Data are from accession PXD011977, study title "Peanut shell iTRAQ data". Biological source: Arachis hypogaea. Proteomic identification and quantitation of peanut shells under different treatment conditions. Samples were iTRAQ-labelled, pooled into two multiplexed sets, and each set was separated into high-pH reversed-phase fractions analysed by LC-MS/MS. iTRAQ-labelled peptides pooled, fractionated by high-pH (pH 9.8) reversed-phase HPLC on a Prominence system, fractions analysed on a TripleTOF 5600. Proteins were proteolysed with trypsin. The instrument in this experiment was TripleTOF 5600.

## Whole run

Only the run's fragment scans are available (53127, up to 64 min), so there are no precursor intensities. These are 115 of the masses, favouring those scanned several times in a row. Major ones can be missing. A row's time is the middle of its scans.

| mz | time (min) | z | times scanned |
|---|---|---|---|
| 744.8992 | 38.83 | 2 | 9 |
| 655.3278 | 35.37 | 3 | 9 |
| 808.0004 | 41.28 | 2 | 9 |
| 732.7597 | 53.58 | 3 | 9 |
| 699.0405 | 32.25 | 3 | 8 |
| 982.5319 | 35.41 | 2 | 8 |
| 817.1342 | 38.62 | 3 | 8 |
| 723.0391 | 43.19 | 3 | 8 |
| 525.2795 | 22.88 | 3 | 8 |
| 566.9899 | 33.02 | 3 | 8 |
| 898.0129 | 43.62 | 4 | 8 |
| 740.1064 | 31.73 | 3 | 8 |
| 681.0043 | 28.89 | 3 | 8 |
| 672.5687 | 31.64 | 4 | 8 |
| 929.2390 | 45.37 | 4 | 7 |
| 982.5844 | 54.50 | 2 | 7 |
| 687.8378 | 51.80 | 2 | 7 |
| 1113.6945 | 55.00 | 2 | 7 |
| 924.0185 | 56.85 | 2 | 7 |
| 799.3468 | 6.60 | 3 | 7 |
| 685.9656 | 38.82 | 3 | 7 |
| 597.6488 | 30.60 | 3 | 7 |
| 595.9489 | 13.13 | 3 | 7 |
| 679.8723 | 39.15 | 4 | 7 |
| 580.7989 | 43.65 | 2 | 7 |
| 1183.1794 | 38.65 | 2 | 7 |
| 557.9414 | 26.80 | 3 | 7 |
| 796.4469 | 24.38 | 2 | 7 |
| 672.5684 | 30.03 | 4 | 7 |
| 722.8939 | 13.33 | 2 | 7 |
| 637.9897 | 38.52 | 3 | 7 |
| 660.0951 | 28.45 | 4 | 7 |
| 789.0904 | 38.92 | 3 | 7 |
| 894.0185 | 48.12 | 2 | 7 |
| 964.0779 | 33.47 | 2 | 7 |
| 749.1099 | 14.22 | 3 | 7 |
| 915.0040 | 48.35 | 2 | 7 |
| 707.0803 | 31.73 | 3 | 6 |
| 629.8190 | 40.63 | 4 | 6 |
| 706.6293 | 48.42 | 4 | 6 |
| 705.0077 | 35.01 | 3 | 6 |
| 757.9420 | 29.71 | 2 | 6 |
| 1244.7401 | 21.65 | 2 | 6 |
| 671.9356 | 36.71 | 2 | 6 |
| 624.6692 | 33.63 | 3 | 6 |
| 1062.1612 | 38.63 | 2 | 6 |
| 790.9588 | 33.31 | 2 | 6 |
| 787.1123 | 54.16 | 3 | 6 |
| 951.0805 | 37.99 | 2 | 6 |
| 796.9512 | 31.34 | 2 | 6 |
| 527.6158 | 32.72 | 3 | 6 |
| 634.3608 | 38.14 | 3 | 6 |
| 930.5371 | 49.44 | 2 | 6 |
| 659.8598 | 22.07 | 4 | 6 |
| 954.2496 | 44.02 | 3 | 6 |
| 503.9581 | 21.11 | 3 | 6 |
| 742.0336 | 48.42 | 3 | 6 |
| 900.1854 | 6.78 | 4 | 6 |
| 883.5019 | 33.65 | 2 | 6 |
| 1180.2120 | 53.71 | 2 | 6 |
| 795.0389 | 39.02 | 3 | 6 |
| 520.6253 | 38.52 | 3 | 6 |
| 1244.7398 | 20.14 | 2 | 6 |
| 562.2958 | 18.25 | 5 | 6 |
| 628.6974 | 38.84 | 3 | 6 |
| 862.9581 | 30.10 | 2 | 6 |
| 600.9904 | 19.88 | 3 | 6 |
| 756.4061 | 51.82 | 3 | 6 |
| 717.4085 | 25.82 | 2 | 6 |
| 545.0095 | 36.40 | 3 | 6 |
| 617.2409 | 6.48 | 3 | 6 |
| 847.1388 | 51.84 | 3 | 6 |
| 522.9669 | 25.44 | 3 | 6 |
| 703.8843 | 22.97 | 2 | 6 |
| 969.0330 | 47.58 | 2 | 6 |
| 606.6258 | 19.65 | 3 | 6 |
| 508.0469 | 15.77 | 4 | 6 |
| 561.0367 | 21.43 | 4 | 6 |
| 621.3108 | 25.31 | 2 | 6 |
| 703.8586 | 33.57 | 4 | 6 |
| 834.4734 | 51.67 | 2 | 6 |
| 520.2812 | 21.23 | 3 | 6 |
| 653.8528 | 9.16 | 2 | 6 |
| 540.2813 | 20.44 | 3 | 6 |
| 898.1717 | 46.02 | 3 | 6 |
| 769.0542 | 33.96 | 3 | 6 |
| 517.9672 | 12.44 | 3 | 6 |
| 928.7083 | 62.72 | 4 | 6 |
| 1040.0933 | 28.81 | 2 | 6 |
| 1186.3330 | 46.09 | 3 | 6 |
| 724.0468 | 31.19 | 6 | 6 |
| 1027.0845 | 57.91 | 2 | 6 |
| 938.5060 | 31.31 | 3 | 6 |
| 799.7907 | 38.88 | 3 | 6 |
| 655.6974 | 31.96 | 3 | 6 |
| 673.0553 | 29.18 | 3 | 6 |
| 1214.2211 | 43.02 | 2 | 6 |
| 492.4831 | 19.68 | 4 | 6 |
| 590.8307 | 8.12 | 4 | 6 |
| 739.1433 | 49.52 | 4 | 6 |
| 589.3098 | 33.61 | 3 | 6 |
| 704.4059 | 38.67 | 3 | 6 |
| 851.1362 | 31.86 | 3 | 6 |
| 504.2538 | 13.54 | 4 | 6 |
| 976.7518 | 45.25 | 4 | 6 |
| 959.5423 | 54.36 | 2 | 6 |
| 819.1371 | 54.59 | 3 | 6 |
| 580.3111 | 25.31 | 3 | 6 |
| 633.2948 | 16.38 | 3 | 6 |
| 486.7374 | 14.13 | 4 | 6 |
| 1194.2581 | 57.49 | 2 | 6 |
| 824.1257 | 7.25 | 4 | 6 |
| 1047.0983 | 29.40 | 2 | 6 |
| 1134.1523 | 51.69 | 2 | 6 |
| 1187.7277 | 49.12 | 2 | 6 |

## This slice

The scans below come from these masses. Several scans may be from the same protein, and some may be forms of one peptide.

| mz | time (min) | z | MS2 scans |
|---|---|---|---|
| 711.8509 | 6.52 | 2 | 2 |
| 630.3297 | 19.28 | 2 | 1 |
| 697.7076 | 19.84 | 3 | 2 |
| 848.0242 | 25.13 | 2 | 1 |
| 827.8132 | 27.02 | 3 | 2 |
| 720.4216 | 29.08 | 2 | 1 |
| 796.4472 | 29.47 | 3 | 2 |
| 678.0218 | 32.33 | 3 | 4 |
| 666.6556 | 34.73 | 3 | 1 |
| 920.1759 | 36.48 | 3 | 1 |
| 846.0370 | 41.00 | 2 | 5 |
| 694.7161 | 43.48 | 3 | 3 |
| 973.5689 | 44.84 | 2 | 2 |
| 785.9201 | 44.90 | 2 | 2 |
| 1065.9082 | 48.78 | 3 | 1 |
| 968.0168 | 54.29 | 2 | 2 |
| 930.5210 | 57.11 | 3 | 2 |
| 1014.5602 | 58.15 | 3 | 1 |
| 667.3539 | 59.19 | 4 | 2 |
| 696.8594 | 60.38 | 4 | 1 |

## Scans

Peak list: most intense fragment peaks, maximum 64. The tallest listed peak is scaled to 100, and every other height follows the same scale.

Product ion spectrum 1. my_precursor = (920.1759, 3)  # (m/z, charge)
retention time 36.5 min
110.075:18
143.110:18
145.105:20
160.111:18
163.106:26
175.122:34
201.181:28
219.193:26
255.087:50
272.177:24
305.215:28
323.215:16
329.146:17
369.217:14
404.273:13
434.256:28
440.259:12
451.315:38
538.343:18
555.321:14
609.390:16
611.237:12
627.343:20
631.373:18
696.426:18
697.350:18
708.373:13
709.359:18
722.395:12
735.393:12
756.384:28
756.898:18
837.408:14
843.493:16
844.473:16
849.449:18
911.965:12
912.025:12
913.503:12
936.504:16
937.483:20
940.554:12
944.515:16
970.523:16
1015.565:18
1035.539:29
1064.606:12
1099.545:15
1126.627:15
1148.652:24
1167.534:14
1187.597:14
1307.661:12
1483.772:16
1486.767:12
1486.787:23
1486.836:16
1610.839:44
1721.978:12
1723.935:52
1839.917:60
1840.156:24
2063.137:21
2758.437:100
Leading candidate: (itraq8)-EK(itraq8)EEEEEVLVVEGISFER
How sure: 90%
Source protein: Tyrosinase copper-binding domain-containing protein (Ahy_B10g101017, A0A444WYG1)
Interpreted peaks:
- y6, 708.37
- y7, 837.41
- y9, 1035.54
- y10, 1148.65
- b1, 434.26
- b5^2+, 627.34
- b7^2+, 756.38
- b8, 1610.84
- b9, 1723.94
- whole tag, 305.22

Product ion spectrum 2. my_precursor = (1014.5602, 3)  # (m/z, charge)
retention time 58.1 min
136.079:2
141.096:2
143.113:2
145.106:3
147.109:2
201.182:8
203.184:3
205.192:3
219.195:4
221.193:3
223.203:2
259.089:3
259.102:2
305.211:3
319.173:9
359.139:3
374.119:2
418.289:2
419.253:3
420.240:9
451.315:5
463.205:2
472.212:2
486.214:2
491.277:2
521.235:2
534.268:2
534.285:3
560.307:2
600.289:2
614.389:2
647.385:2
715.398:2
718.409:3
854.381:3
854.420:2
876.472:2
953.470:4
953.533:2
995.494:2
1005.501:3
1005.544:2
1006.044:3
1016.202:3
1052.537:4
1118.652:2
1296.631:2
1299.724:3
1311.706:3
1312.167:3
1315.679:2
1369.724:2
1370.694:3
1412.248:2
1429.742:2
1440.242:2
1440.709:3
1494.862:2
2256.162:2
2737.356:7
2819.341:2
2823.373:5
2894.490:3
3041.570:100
Leading candidate: (itraq8)-DASFEVVGYLVEELRDEATYK(itraq8)
How sure: 90%
Source protein: magnesium chelatase (Ahy_B02g060283, A0A445AIA6)
Interpreted peaks:
- y1, 451.32
- y2, 614.39
- y8, 1299.72
- y20^2+, 1311.71
- b1, 420.24
- b2, 491.28
- b5, 854.42
- b6, 953.47
- b7, 1052.54
- b17, 2256.16
- y12-H2O^2+, 876.47
- b3-H2O, 560.31
- imm(Y), 136.08
- whole tag, 305.21

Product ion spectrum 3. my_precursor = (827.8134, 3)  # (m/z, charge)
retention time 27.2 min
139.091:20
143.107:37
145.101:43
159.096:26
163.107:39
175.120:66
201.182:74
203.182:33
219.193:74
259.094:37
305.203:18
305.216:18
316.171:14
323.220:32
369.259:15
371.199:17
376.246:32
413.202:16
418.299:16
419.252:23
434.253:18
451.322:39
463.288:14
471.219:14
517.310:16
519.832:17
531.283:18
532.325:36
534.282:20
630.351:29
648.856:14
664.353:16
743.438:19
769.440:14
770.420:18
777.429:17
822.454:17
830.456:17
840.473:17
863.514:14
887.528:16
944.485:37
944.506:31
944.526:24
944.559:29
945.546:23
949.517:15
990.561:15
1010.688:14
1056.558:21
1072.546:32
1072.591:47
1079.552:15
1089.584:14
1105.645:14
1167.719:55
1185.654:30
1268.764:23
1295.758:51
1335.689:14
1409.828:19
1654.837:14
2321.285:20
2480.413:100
Leading candidate: (itraq8)-K(itraq8)TSLEELQGGSLVNLER
How sure: 99%
Source protein: Riboflavin synthase (Ahy_A03g015634, A0A445E0T7)
Interpreted peaks:
- y1, 175.12
- y4, 531.28
- y5, 630.35
- y6, 743.44
- y7, 830.46
- y9, 944.51
- y10, 1072.59
- y11, 1185.65
- b1^2+, 369.26
- b3^2+, 463.29
- b4^2+, 519.83
- b5, 1167.72
- b7, 1409.83
- b8^2+, 769.44
- y12-H2O^2+, 648.86

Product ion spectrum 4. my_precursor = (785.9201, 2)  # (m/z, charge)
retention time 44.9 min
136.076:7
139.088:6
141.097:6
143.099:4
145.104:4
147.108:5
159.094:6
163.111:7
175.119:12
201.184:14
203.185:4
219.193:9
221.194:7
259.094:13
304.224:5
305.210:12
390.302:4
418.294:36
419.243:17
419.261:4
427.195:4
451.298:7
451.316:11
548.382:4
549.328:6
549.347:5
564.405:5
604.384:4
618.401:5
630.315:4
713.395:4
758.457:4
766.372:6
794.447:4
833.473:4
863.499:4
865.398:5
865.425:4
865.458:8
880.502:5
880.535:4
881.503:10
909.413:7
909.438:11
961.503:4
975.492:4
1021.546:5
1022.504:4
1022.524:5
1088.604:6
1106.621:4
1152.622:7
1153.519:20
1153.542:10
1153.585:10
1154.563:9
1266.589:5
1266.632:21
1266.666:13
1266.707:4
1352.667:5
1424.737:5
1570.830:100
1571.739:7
Leading candidate: (itraq8)-IMLGNFGDMLR
How sure: 75%
Source protein: LisH domain-containing protein (Ahy_A04g017132, A0A445DA44), if the peptide is right
Interpreted peaks:
- y1, 175.12
- y3, 419.24
- y8, 909.41
- y9, 1022.50
- y10, 1153.54
- b1, 418.29
- b2, 549.33
- b5, 833.47
- b8, 1152.62
- b9-NH3, 1266.63
- a1, 390.30
- parent, 1570.83
- whole tag, 305.21

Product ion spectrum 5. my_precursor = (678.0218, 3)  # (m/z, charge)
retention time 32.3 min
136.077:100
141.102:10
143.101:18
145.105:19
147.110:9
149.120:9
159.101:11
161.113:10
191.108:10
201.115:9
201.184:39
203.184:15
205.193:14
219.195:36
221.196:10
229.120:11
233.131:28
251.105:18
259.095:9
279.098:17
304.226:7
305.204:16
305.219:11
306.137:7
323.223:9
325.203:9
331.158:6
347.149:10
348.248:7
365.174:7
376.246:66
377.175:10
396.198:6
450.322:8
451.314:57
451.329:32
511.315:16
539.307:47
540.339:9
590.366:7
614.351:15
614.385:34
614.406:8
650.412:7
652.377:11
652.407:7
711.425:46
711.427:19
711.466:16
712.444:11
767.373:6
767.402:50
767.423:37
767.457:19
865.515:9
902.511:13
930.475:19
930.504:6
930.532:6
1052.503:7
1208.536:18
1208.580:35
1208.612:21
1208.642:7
Leading candidate: (itraq8)-AYLDYYDIPYK(itraq8)
How sure: 99%
Source protein: Prostaglandin E synthase 2 (Ahy_A05g022856, A0A445D1R4)
Interpreted peaks:
- y1, 451.31
- y2, 614.39
- y3, 711.43
- b1, 376.25
- b2, 539.31
- b3, 652.41
- b4, 767.42
- b5, 930.48
- b7, 1208.58
- a1, 348.25
- a2, 511.32
- imm(Y), 136.08

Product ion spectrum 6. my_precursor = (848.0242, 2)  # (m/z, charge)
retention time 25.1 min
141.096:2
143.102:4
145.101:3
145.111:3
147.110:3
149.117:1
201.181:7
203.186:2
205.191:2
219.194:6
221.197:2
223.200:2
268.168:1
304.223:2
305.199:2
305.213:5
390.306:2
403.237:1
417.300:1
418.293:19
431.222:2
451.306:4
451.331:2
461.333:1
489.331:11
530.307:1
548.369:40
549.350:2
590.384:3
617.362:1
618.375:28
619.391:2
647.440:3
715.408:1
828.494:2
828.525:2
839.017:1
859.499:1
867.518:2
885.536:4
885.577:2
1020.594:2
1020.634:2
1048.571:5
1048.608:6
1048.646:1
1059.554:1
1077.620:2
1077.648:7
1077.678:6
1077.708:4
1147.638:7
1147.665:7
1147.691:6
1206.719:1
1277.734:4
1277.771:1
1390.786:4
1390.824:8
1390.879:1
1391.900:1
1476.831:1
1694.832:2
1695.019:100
Leading candidate: (itraq8)-LAEPLGYVPK(itraq8)
How sure: 99%
Source protein: Sulfite reductase [ferredoxin], chloroplastic (Ahy_B03g067018, A0A445A5G2)
Interpreted peaks:
- y2, 548.37
- y3, 647.44
- y5, 867.52
- y7, 1077.65
- y8, 1206.72
- y9, 1277.73
- b1, 418.29
- b2, 489.33
- b3, 618.38
- b5, 828.53
- b6, 885.54
- b7, 1048.61
- b8, 1147.67
- a1, 390.31
- a2, 461.33
- a3, 590.38
- a7, 1020.59
- parent-H2O^2+, 839.02
- parent, 1695.02
- whole tag, 305.21

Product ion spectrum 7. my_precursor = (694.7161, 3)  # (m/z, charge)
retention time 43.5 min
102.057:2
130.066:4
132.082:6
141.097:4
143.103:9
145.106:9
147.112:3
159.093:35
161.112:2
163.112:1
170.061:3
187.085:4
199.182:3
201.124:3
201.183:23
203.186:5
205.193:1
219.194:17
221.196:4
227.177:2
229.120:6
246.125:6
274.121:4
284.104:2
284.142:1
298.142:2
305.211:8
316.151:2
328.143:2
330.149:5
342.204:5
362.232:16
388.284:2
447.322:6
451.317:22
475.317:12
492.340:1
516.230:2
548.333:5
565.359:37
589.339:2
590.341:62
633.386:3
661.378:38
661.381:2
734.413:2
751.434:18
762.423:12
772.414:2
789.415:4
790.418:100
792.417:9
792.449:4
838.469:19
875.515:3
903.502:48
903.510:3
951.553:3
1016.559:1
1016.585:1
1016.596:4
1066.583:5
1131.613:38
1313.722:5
Leading candidate: (itraq8)-GLDAELLDLSWNK(itraq8)
How sure: 99%
Source protein: Leucine-rich repeat-containing N-terminal plant-type domain-containing protein (Ahy_A03g010486, A0A445DM99)
Interpreted peaks:
- y1, 451.32
- y2, 565.36
- y3, 751.43
- y4, 838.47
- y5, 951.55
- y6, 1066.58
- b1, 362.23
- b2, 475.32
- b3, 590.34
- b4, 661.38
- b5, 790.42
- b6, 903.51
- b7, 1016.60
- b8, 1131.61
- y2-NH3, 548.33
- y3-NH3, 734.41
- b5-H2O, 772.41
- b10-H2O, 1313.72
- a2, 447.32
- a4, 633.39
- a5, 762.42
- a6, 875.52
- internal LS, 201.12
- internal LD, 229.12
- internal DLS, 316.15
- internal LLD, 342.20
- imm(W), 159.09
- whole tag, 305.21

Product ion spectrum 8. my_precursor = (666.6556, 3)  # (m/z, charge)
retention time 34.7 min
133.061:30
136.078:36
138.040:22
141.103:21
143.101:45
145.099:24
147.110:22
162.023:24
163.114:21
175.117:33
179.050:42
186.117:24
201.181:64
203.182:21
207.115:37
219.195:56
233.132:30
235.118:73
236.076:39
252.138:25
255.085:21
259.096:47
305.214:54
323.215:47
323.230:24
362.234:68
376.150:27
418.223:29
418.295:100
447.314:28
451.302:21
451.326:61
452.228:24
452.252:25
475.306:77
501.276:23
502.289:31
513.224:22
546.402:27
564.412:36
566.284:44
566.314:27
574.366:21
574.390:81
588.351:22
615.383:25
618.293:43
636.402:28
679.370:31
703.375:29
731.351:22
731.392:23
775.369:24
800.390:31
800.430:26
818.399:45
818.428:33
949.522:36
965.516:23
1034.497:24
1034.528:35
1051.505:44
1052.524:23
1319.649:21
Leading candidate: (itraq8)-M(ox)NIPATQFGNWGWR
How sure: 90%
Source protein: 4-alpha-glucanotransferase (Ahy_B06g084118, A0A444YR98)
Interpreted peaks:
- y1, 175.12
- y3, 418.22
- y6, 775.37
- y11, 1319.65
- b1, 452.25
- b2, 566.28
- b3, 679.37
- b3-CH4SO, 615.38
- whole tag, 305.21

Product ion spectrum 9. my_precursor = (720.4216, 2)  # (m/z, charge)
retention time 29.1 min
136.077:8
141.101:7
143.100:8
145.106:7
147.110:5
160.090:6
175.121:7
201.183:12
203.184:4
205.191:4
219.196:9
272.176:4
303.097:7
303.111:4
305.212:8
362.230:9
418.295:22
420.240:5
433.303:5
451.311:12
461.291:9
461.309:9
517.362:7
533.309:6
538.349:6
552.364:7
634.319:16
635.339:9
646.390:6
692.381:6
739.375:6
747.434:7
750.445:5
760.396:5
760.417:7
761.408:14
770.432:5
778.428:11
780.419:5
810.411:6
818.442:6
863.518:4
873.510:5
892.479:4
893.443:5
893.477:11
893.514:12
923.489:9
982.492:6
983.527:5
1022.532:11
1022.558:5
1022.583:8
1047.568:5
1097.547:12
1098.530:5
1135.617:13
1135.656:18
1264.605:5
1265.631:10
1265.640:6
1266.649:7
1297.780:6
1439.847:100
Leading candidate: (itraq8)-LVLAYNTVSR
How sure: 90%
Source protein: Sialidase domain-containing protein (Ahy_B01g055118, A0A445AV55)
Interpreted peaks:
- y1, 175.12
- y6, 739.38
- y7, 810.41
- y8, 923.49
- y9, 1022.56
- b1, 418.30
- b2, 517.36
- parent, 1439.85
- imm(Y), 136.08
- whole tag, 305.21

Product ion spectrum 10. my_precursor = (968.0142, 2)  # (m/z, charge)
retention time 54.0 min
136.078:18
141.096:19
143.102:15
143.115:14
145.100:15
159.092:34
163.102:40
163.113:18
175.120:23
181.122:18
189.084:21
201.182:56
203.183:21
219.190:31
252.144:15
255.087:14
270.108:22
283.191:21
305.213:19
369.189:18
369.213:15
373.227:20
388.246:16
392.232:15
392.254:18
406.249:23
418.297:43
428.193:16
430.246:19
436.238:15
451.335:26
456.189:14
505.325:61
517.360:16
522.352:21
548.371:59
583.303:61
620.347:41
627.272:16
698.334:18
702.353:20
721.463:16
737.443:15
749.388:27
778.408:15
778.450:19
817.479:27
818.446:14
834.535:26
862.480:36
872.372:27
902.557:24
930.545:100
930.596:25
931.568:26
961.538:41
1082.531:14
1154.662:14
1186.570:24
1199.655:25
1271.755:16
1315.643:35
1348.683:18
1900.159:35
Leading candidate: (itraq8)-SLDELVFEDFNFR
How sure: 98%
Source protein: Actin-related protein 6 (Ahy_B10g100348, A0A444WWE3)
Interpreted peaks:
- y1, 175.12
- y3, 436.24
- y4, 583.30
- y5, 698.33
- y9, 1186.57
- y10, 1315.64
- b2, 505.33
- b3, 620.35
- b4, 749.39
- b5, 862.48
- b6, 961.54
- whole tag, 305.21

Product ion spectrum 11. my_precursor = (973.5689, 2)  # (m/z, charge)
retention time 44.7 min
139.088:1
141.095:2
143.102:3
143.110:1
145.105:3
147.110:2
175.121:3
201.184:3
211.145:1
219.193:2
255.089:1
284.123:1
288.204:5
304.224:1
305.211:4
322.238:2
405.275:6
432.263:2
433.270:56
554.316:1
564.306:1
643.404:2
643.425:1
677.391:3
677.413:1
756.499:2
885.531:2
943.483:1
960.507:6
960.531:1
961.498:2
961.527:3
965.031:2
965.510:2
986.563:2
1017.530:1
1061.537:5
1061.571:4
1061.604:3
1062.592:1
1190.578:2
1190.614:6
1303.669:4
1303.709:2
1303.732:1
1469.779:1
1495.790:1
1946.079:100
Leading candidate: (itraq8)-QPLLETPGEIFELR
How sure: 99%
Source protein: Cupin type-2 domain-containing protein (Ahy_B01g053506, A0A445ARW1)
Interpreted peaks:
- y1, 175.12
- y2, 288.20
- y4, 564.31
- y5, 677.39
- y8, 960.51
- y9, 1061.57
- y10, 1190.61
- y11, 1303.71
- b1, 433.27
- b3, 643.40
- b4, 756.50
- b5, 885.53
- b6, 986.56
- y8-NH3, 943.48
- y13-H2O, 1495.79
- a1, 405.28
- parent-NH3^2+, 965.03
- parent, 1946.08
- internal PL, 211.15
- internal PGE, 284.12
- internal PLLET, 554.32
- whole tag, 305.21

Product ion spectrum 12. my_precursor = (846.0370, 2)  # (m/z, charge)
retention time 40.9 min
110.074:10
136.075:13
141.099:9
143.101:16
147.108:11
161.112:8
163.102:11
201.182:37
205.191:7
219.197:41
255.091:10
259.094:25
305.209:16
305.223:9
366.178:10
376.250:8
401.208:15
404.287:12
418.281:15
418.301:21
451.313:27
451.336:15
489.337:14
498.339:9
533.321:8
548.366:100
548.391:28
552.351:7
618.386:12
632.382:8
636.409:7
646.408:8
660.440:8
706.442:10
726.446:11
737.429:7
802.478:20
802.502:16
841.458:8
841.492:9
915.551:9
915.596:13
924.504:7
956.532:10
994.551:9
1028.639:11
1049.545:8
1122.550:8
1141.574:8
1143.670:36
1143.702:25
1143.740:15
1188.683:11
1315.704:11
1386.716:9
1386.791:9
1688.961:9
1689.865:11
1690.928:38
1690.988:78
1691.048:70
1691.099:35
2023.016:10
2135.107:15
Leading candidate: (itraq8)-LAELALIDPK(itraq8)
How sure: 99%
Source protein: BZIP domain-containing protein (Ahy_A08g039038, A0A445BV43)
Interpreted peaks:
- y1, 451.31
- y2, 548.37
- b1, 418.30
- b2, 489.34
- b3, 618.39
- b5, 802.50
- b6, 915.60
- b8, 1143.70

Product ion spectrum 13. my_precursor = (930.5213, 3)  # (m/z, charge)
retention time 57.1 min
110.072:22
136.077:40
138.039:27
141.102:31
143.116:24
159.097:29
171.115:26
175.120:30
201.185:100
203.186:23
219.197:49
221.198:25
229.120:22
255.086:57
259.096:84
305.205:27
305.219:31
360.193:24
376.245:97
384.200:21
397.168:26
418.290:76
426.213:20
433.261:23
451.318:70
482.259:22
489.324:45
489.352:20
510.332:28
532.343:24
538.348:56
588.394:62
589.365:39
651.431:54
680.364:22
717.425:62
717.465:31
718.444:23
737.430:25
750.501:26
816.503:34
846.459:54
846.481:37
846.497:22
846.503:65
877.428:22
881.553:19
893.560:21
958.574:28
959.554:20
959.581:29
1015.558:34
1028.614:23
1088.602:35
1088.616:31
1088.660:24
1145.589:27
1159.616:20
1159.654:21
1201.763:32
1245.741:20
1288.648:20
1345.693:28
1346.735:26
Leading candidate: (itraq8)-ALVEELEAEGIDTSFMVISK(itraq8)
How sure: 99%
Source protein: Carbohydrate kinase PfkB domain-containing protein (Ahy_A02g008283, A0A445EE31)
Interpreted peaks:
- y1, 451.32
- y2, 538.35
- y3, 651.43
- y4, 750.50
- y5, 881.55
- y6, 1028.61
- b1, 376.25
- b2, 489.32
- b3, 588.39
- b5, 846.48
- b6, 959.58
- b7, 1088.62
- b8, 1159.65
- b10, 1345.69

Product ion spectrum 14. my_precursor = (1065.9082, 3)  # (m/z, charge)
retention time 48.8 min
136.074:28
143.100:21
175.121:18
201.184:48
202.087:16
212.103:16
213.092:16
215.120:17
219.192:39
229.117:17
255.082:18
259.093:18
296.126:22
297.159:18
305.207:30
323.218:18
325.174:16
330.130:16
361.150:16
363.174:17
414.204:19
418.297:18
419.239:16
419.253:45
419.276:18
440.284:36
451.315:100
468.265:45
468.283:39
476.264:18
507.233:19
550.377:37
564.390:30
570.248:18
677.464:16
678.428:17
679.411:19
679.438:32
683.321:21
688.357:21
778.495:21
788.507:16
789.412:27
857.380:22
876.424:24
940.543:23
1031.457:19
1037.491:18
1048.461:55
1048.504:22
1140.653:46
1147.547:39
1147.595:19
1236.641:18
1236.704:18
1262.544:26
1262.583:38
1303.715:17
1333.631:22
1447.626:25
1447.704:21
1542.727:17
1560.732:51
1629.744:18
Leading candidate: (itraq8)-YPLN(deam)EDLLTDTPNINEAATQLIK(itraq8)
How sure: 20%
Runners-up: (itraq8)-ISHVSSPAAWSVNDEFNRGSISVK(itraq8) (20%)
Different peptides fit this precursor.
Source protein: Sulfite reductase [ferredoxin], chloroplastic (Ahy_B03g067018, A0A445A5G2), if the peptide is right
Interpreted peaks, taking the likeliest candidate:
- y1, 451.32
- b1, 468.28
- b6, 1037.49
- y4-NH3, 788.51
- a1, 440.28
- imm(Y), 136.07

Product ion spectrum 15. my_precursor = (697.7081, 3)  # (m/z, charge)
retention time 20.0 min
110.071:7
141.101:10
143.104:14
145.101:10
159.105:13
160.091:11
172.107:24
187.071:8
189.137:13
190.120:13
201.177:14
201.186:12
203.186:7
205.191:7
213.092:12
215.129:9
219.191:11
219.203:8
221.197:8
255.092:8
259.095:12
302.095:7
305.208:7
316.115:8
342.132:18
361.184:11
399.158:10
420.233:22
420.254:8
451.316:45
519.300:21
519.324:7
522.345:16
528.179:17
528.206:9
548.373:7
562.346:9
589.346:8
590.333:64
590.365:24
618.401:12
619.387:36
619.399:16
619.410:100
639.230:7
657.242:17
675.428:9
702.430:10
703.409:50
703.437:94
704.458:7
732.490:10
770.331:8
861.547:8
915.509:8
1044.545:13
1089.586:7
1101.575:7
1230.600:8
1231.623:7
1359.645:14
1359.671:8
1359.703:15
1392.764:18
Leading candidate: (itraq8)-DVALPDEGEELPAK(itraq8)
How sure: 99%
Source protein: magnesium chelatase (Ahy_B02g060283, A0A445AIA6)
Interpreted peaks:
- y1, 451.32
- y2, 522.35
- y3, 619.41
- y4, 732.49
- y5, 861.55
- b1, 420.23
- b2, 519.30
- b4, 703.44
- b6, 915.51
- b7, 1044.55
- b8, 1101.58
- b9, 1230.60
- b10, 1359.67
- a3, 562.35
- a4, 675.43
- internal DEG, 302.10
- internal EGE, 316.12

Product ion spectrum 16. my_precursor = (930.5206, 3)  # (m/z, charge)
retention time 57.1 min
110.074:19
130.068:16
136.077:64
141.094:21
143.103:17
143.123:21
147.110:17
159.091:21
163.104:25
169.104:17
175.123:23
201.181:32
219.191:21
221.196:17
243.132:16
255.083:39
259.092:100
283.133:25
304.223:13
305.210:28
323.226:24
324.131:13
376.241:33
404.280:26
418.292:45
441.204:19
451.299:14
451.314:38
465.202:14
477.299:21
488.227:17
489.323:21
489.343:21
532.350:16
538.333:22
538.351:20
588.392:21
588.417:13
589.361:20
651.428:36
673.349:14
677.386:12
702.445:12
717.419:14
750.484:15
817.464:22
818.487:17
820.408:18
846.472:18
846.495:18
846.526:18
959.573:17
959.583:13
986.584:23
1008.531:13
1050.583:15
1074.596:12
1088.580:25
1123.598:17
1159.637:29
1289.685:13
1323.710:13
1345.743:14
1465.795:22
Same precursor as scan 13 and at about the same time. The peaks in common include scan 13's b3, b5, b6, b8, y1, y2 and y3.
Leading candidate: (itraq8)-ALVEELEAEGIDTSFMVISK(itraq8)
How sure: 90%
Source protein: Carbohydrate kinase PfkB domain-containing protein (Ahy_A02g008283, A0A445EE31)
Interpreted peaks:
- y1, 451.31
- y2, 538.35
- y3, 651.43
- b2, 489.34
- b3, 588.39
- b5, 846.50
- b6, 959.57
- b8, 1159.64
- a5, 818.49
- whole tag, 305.21

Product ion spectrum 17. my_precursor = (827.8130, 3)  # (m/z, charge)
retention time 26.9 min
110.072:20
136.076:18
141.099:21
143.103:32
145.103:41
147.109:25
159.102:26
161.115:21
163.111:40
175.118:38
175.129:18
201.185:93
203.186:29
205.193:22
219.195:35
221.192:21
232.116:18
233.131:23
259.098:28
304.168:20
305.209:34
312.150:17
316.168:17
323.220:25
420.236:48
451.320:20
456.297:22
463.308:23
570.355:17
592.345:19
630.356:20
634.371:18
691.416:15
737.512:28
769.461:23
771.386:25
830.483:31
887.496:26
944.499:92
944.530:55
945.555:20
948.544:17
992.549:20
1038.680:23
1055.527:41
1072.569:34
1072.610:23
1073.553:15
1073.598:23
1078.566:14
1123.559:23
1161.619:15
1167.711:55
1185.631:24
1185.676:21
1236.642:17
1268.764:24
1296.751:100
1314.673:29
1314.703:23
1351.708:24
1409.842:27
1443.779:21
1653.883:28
Same precursor as scan 3 and at about the same time. Recurring here: scan 3's b5, b7, y1, y5, y10 and y11.
Leading candidate: (itraq8)-K(itraq8)TSLEELQGGSLVNLER
How sure: 99%
Source protein: Riboflavin synthase (Ahy_A03g015634, A0A445E0T7)
Interpreted peaks:
- y1, 175.12
- y5, 630.36
- y7, 830.48
- y8, 887.50
- y9, 944.53
- y10, 1072.57
- y11, 1185.68
- y12, 1314.70
- b1, 737.51
- b3^2+, 463.31
- b4, 1038.68
- b5, 1167.71
- b6, 1296.75
- b7, 1409.84
- b8^2+, 769.46
- y10-NH3, 1055.53
- a6, 1268.76

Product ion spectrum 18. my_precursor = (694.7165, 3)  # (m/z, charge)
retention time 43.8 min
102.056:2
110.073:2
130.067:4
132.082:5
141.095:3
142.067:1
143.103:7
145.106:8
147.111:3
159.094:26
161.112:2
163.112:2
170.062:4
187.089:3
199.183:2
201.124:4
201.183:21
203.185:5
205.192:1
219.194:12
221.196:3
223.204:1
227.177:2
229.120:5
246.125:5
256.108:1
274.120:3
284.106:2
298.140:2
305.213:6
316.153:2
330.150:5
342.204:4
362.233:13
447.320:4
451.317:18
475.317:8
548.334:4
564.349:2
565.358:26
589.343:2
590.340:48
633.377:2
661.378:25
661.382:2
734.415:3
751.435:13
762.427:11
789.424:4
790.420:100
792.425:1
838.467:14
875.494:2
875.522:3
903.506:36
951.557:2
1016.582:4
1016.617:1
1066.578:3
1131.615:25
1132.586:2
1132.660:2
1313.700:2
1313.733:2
Same precursor as scan 7 and at about the same time. Recurring here: scan 7's b7, b8, y1, y2, y3, y4, y5 and y6.
Leading candidate: (itraq8)-GLDAELLDLSWNK(itraq8)
How sure: 99%
Source protein: Leucine-rich repeat-containing N-terminal plant-type domain-containing protein (Ahy_A03g010486, A0A445DM99)
Interpreted peaks:
- y1, 451.32
- y2, 565.36
- y3, 751.44
- y4, 838.47
- y5, 951.56
- y6, 1066.58
- b1, 362.23
- b2, 475.32
- b3, 590.34
- b4, 661.38
- b5, 790.42
- b6, 903.51
- b7, 1016.58
- b8, 1131.62
- y2-NH3, 548.33
- y3-NH3, 734.42
- b10-H2O, 1313.73
- a2, 447.32
- a5, 762.43
- internal LS, 201.12
- internal LD, 229.12
- imm(W), 159.09
- whole tag, 305.21

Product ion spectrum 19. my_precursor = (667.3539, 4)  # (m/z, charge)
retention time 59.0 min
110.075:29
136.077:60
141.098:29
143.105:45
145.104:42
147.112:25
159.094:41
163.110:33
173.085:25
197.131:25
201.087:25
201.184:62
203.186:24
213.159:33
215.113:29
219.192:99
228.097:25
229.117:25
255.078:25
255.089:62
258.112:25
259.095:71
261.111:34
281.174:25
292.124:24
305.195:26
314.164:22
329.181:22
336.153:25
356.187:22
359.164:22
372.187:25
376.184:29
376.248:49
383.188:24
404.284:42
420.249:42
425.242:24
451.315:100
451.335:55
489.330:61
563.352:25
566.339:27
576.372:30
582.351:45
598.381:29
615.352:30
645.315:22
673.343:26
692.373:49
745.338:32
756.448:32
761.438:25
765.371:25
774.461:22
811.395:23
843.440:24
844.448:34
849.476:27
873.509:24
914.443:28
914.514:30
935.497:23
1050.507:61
Leading candidate: (itraq8)-ALSPTVLQAAFNVDSGVEQLFR
How sure: 90%
Source protein: Cupin type-1 domain-containing protein (Ahy_B08g094160, A0A444Y8A4)
Interpreted peaks:
- y5, 692.37
- y8, 935.50
- y9, 1050.51
- b1, 376.25
- b2, 489.33
- b3, 576.37
- b5, 774.46
- b5-H2O, 756.45

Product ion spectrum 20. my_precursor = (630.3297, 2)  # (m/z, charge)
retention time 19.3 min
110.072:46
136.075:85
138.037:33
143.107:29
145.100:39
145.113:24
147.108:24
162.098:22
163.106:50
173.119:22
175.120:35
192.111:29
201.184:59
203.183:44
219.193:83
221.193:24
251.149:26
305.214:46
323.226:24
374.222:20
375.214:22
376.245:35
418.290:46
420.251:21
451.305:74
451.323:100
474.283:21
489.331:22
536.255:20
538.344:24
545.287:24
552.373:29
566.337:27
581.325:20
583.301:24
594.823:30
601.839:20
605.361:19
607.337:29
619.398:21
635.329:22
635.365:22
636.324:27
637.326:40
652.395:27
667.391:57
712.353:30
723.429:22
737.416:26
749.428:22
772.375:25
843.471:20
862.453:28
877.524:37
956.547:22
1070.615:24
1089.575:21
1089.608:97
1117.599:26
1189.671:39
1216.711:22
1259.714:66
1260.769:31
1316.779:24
Leading candidate: unidentified

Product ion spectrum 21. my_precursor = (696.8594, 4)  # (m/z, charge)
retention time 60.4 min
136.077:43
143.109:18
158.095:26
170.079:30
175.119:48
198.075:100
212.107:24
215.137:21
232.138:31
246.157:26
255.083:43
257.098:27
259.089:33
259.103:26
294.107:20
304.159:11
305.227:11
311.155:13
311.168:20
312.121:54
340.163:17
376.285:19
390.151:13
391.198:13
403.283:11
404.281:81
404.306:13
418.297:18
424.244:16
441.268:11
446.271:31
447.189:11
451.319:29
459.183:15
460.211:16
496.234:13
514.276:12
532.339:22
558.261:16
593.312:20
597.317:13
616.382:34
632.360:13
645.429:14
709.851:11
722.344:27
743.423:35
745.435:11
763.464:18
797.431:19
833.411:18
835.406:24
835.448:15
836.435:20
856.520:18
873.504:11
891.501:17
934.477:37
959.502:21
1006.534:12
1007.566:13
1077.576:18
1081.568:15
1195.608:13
Leading candidate: (itraq8)-VPNQLYLTMDDLADQFGIGTLR
How sure: 90%
Source protein: Sulfite reductase [ferredoxin], chloroplastic (Ahy_B03g067018, A0A445A5G2)
Interpreted peaks:
- y1, 175.12
- y4, 446.27
- y6, 616.38
- y8, 891.50
- y9, 1006.53
- y10, 1077.58
- b1, 404.28
- b4, 743.42
- b5, 856.52
- y1-NH3, 158.10
- y7-H2O, 745.44
- y8-H2O, 873.50
- a1, 376.29
- internal PNQ, 340.16
- imm(Y), 136.08

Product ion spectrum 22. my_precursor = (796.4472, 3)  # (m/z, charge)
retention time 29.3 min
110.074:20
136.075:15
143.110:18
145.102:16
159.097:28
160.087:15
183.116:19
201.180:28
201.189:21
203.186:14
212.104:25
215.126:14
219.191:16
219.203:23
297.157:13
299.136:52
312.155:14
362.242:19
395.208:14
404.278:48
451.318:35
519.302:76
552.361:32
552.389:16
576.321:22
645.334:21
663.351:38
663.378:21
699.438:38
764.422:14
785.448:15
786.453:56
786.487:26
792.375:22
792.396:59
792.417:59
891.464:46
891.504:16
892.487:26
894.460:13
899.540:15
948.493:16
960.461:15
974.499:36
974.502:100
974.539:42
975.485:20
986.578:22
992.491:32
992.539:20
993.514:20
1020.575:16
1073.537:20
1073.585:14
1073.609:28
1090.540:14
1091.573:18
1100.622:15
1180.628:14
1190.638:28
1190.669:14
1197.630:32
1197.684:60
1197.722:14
Leading candidate: (itraq8)-VDGSEVTVVPNSLSFTK(itraq8)
How sure: 75%
Interpreted peaks:
- y1, 451.32
- y2, 552.36
- y3, 699.44
- y4, 786.45
- y5, 899.54
- y6, 986.58
- y7, 1100.62
- y8, 1197.68
- b1, 404.28
- b2, 519.30
- b3, 576.32
- b4, 663.35
- b5, 792.40
- b6, 891.46
- b7, 992.54
- b8, 1091.57
- b9, 1190.67
- y8-NH3, 1180.63
- b4-H2O, 645.33
- b7-H2O, 974.50
- b8-H2O, 1073.59
- internal PN, 212.10

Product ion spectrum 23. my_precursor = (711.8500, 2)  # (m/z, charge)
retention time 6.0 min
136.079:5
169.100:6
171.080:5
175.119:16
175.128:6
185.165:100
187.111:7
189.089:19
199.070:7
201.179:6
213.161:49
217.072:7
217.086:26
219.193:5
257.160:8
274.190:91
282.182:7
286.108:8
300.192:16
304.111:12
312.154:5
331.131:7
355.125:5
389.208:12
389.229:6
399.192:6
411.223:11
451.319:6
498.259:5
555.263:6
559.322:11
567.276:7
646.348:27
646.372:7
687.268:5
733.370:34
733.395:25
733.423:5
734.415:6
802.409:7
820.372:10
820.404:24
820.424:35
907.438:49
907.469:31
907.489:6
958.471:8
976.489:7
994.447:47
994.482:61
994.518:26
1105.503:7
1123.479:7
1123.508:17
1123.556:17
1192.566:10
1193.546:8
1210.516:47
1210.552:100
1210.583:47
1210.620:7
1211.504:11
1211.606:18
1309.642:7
Leading candidate: LVSESSSSSAVDVR
How sure: 99%
Source protein: Cupin type-2 domain-containing protein (Ahy_A06g027487, A0A445CNY5)
Interpreted peaks:
- y1, 175.12
- y2, 274.19
- y3, 389.21
- y5, 559.32
- y6, 646.35
- y7, 733.40
- y8, 820.42
- y9, 907.44
- y10, 994.48
- y11, 1123.51
- y12, 1210.55
- y13, 1309.64
- b2, 213.16
- b3, 300.19
- y2-NH3, 257.16
- y8-H2O, 802.41
- y11-H2O, 1105.50
- y12-H2O, 1192.57
- y12-NH3, 1193.55
- b3-H2O, 282.18
- b4-H2O, 411.22
- b5-H2O, 498.26
- a2, 185.17

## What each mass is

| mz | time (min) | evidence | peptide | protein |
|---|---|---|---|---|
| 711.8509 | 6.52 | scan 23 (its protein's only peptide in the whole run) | LVSESSSSSAVDVR | Cupin type-2 domain-containing protein (A0A445CNY5) (rests on one peptide) |
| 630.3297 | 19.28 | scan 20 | unlabelled | - |
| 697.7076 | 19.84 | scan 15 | (itraq8)-DVALPDEGEELPAK(itraq8) | magnesium chelatase (A0A445AIA6) |
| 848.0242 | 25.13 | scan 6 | (itraq8)-LAEPLGYVPK(itraq8) | Sulfite reductase [ferredoxin], chloroplastic (A0A445A5G2) |
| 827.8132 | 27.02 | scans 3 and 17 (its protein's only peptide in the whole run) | (itraq8)-K(itraq8)TSLEELQGGSLVNLER | Riboflavin synthase (A0A445E0T7) (rests on one peptide) |
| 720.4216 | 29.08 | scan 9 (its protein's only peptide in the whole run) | (itraq8)-LVLAYNTVSR | Sialidase domain-containing protein (A0A445AV55) (rests on one peptide) |
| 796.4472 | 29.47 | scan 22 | (itraq8)-VDGSEVTVVPNSLSFTK(itraq8) (uncertain) | - |
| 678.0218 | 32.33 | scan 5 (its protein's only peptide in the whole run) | (itraq8)-AYLDYYDIPYK(itraq8) | Prostaglandin E synthase 2 (A0A445D1R4) (rests on one peptide) |
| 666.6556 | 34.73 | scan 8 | (itraq8)-M(ox)NIPATQFGNWGWR | 4-alpha-glucanotransferase (A0A444YR98) |
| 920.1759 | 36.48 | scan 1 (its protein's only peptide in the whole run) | (itraq8)-EK(itraq8)EEEEEVLVVEGISFER | Tyrosinase copper-binding domain-containing protein (A0A444WYG1) (rests on one peptide) |
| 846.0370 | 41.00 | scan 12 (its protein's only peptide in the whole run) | (itraq8)-LAELALIDPK(itraq8) | BZIP domain-containing protein (A0A445BV43) (rests on one peptide) |
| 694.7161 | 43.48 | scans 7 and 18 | (itraq8)-GLDAELLDLSWNK(itraq8) | Leucine-rich repeat-containing N-terminal plant-type domain-containing protein (A0A445DM99) |
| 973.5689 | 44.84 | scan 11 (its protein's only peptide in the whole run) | (itraq8)-QPLLETPGEIFELR | Cupin type-2 domain-containing protein (A0A445ARW1) (rests on one peptide) |
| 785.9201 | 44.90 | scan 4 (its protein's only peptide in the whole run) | (itraq8)-IMLGNFGDMLR (uncertain) | LisH domain-containing protein (A0A445DA44), if the peptide is right (rests on one peptide) |
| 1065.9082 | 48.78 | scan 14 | (itraq8)-YPLN(deam)EDLLTDTPNINEAATQLIK(itraq8) (only a guess) | Sulfite reductase [ferredoxin], chloroplastic (A0A445A5G2), if the peptide is right |
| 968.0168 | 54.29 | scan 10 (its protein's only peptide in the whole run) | (itraq8)-SLDELVFEDFNFR | Actin-related protein 6 (A0A444WWE3) (rests on one peptide) |
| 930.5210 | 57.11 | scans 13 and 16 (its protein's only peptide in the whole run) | (itraq8)-ALVEELEAEGIDTSFMVISK(itraq8) | Carbohydrate kinase PfkB domain-containing protein (A0A445EE31) (rests on one peptide) |
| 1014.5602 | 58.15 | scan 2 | (itraq8)-DASFEVVGYLVEELRDEATYK(itraq8) | magnesium chelatase (A0A445AIA6) |
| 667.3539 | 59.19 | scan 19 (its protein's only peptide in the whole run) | (itraq8)-ALSPTVLQAAFNVDSGVEQLFR | Cupin type-1 domain-containing protein (A0A444Y8A4) (rests on one peptide) |
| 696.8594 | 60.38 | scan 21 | (itraq8)-VPNQLYLTMDDLADQFGIGTLR | Sulfite reductase [ferredoxin], chloroplastic (A0A445A5G2) |

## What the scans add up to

- Scans 2 and 15: 2 peptides of magnesium chelatase (Ahy_B02g060283, A0A445AIA6). These scans cover residues 112-132 and 780-793 of its 1387 residues.
- Scans 6 and 21: 2 peptides of Sulfite reductase [ferredoxin], chloroplastic (Ahy_B03g067018, A0A445A5G2). These scans cover residues 137-158 and 336-345 of its 688 residues. Scan 14 may belong here too.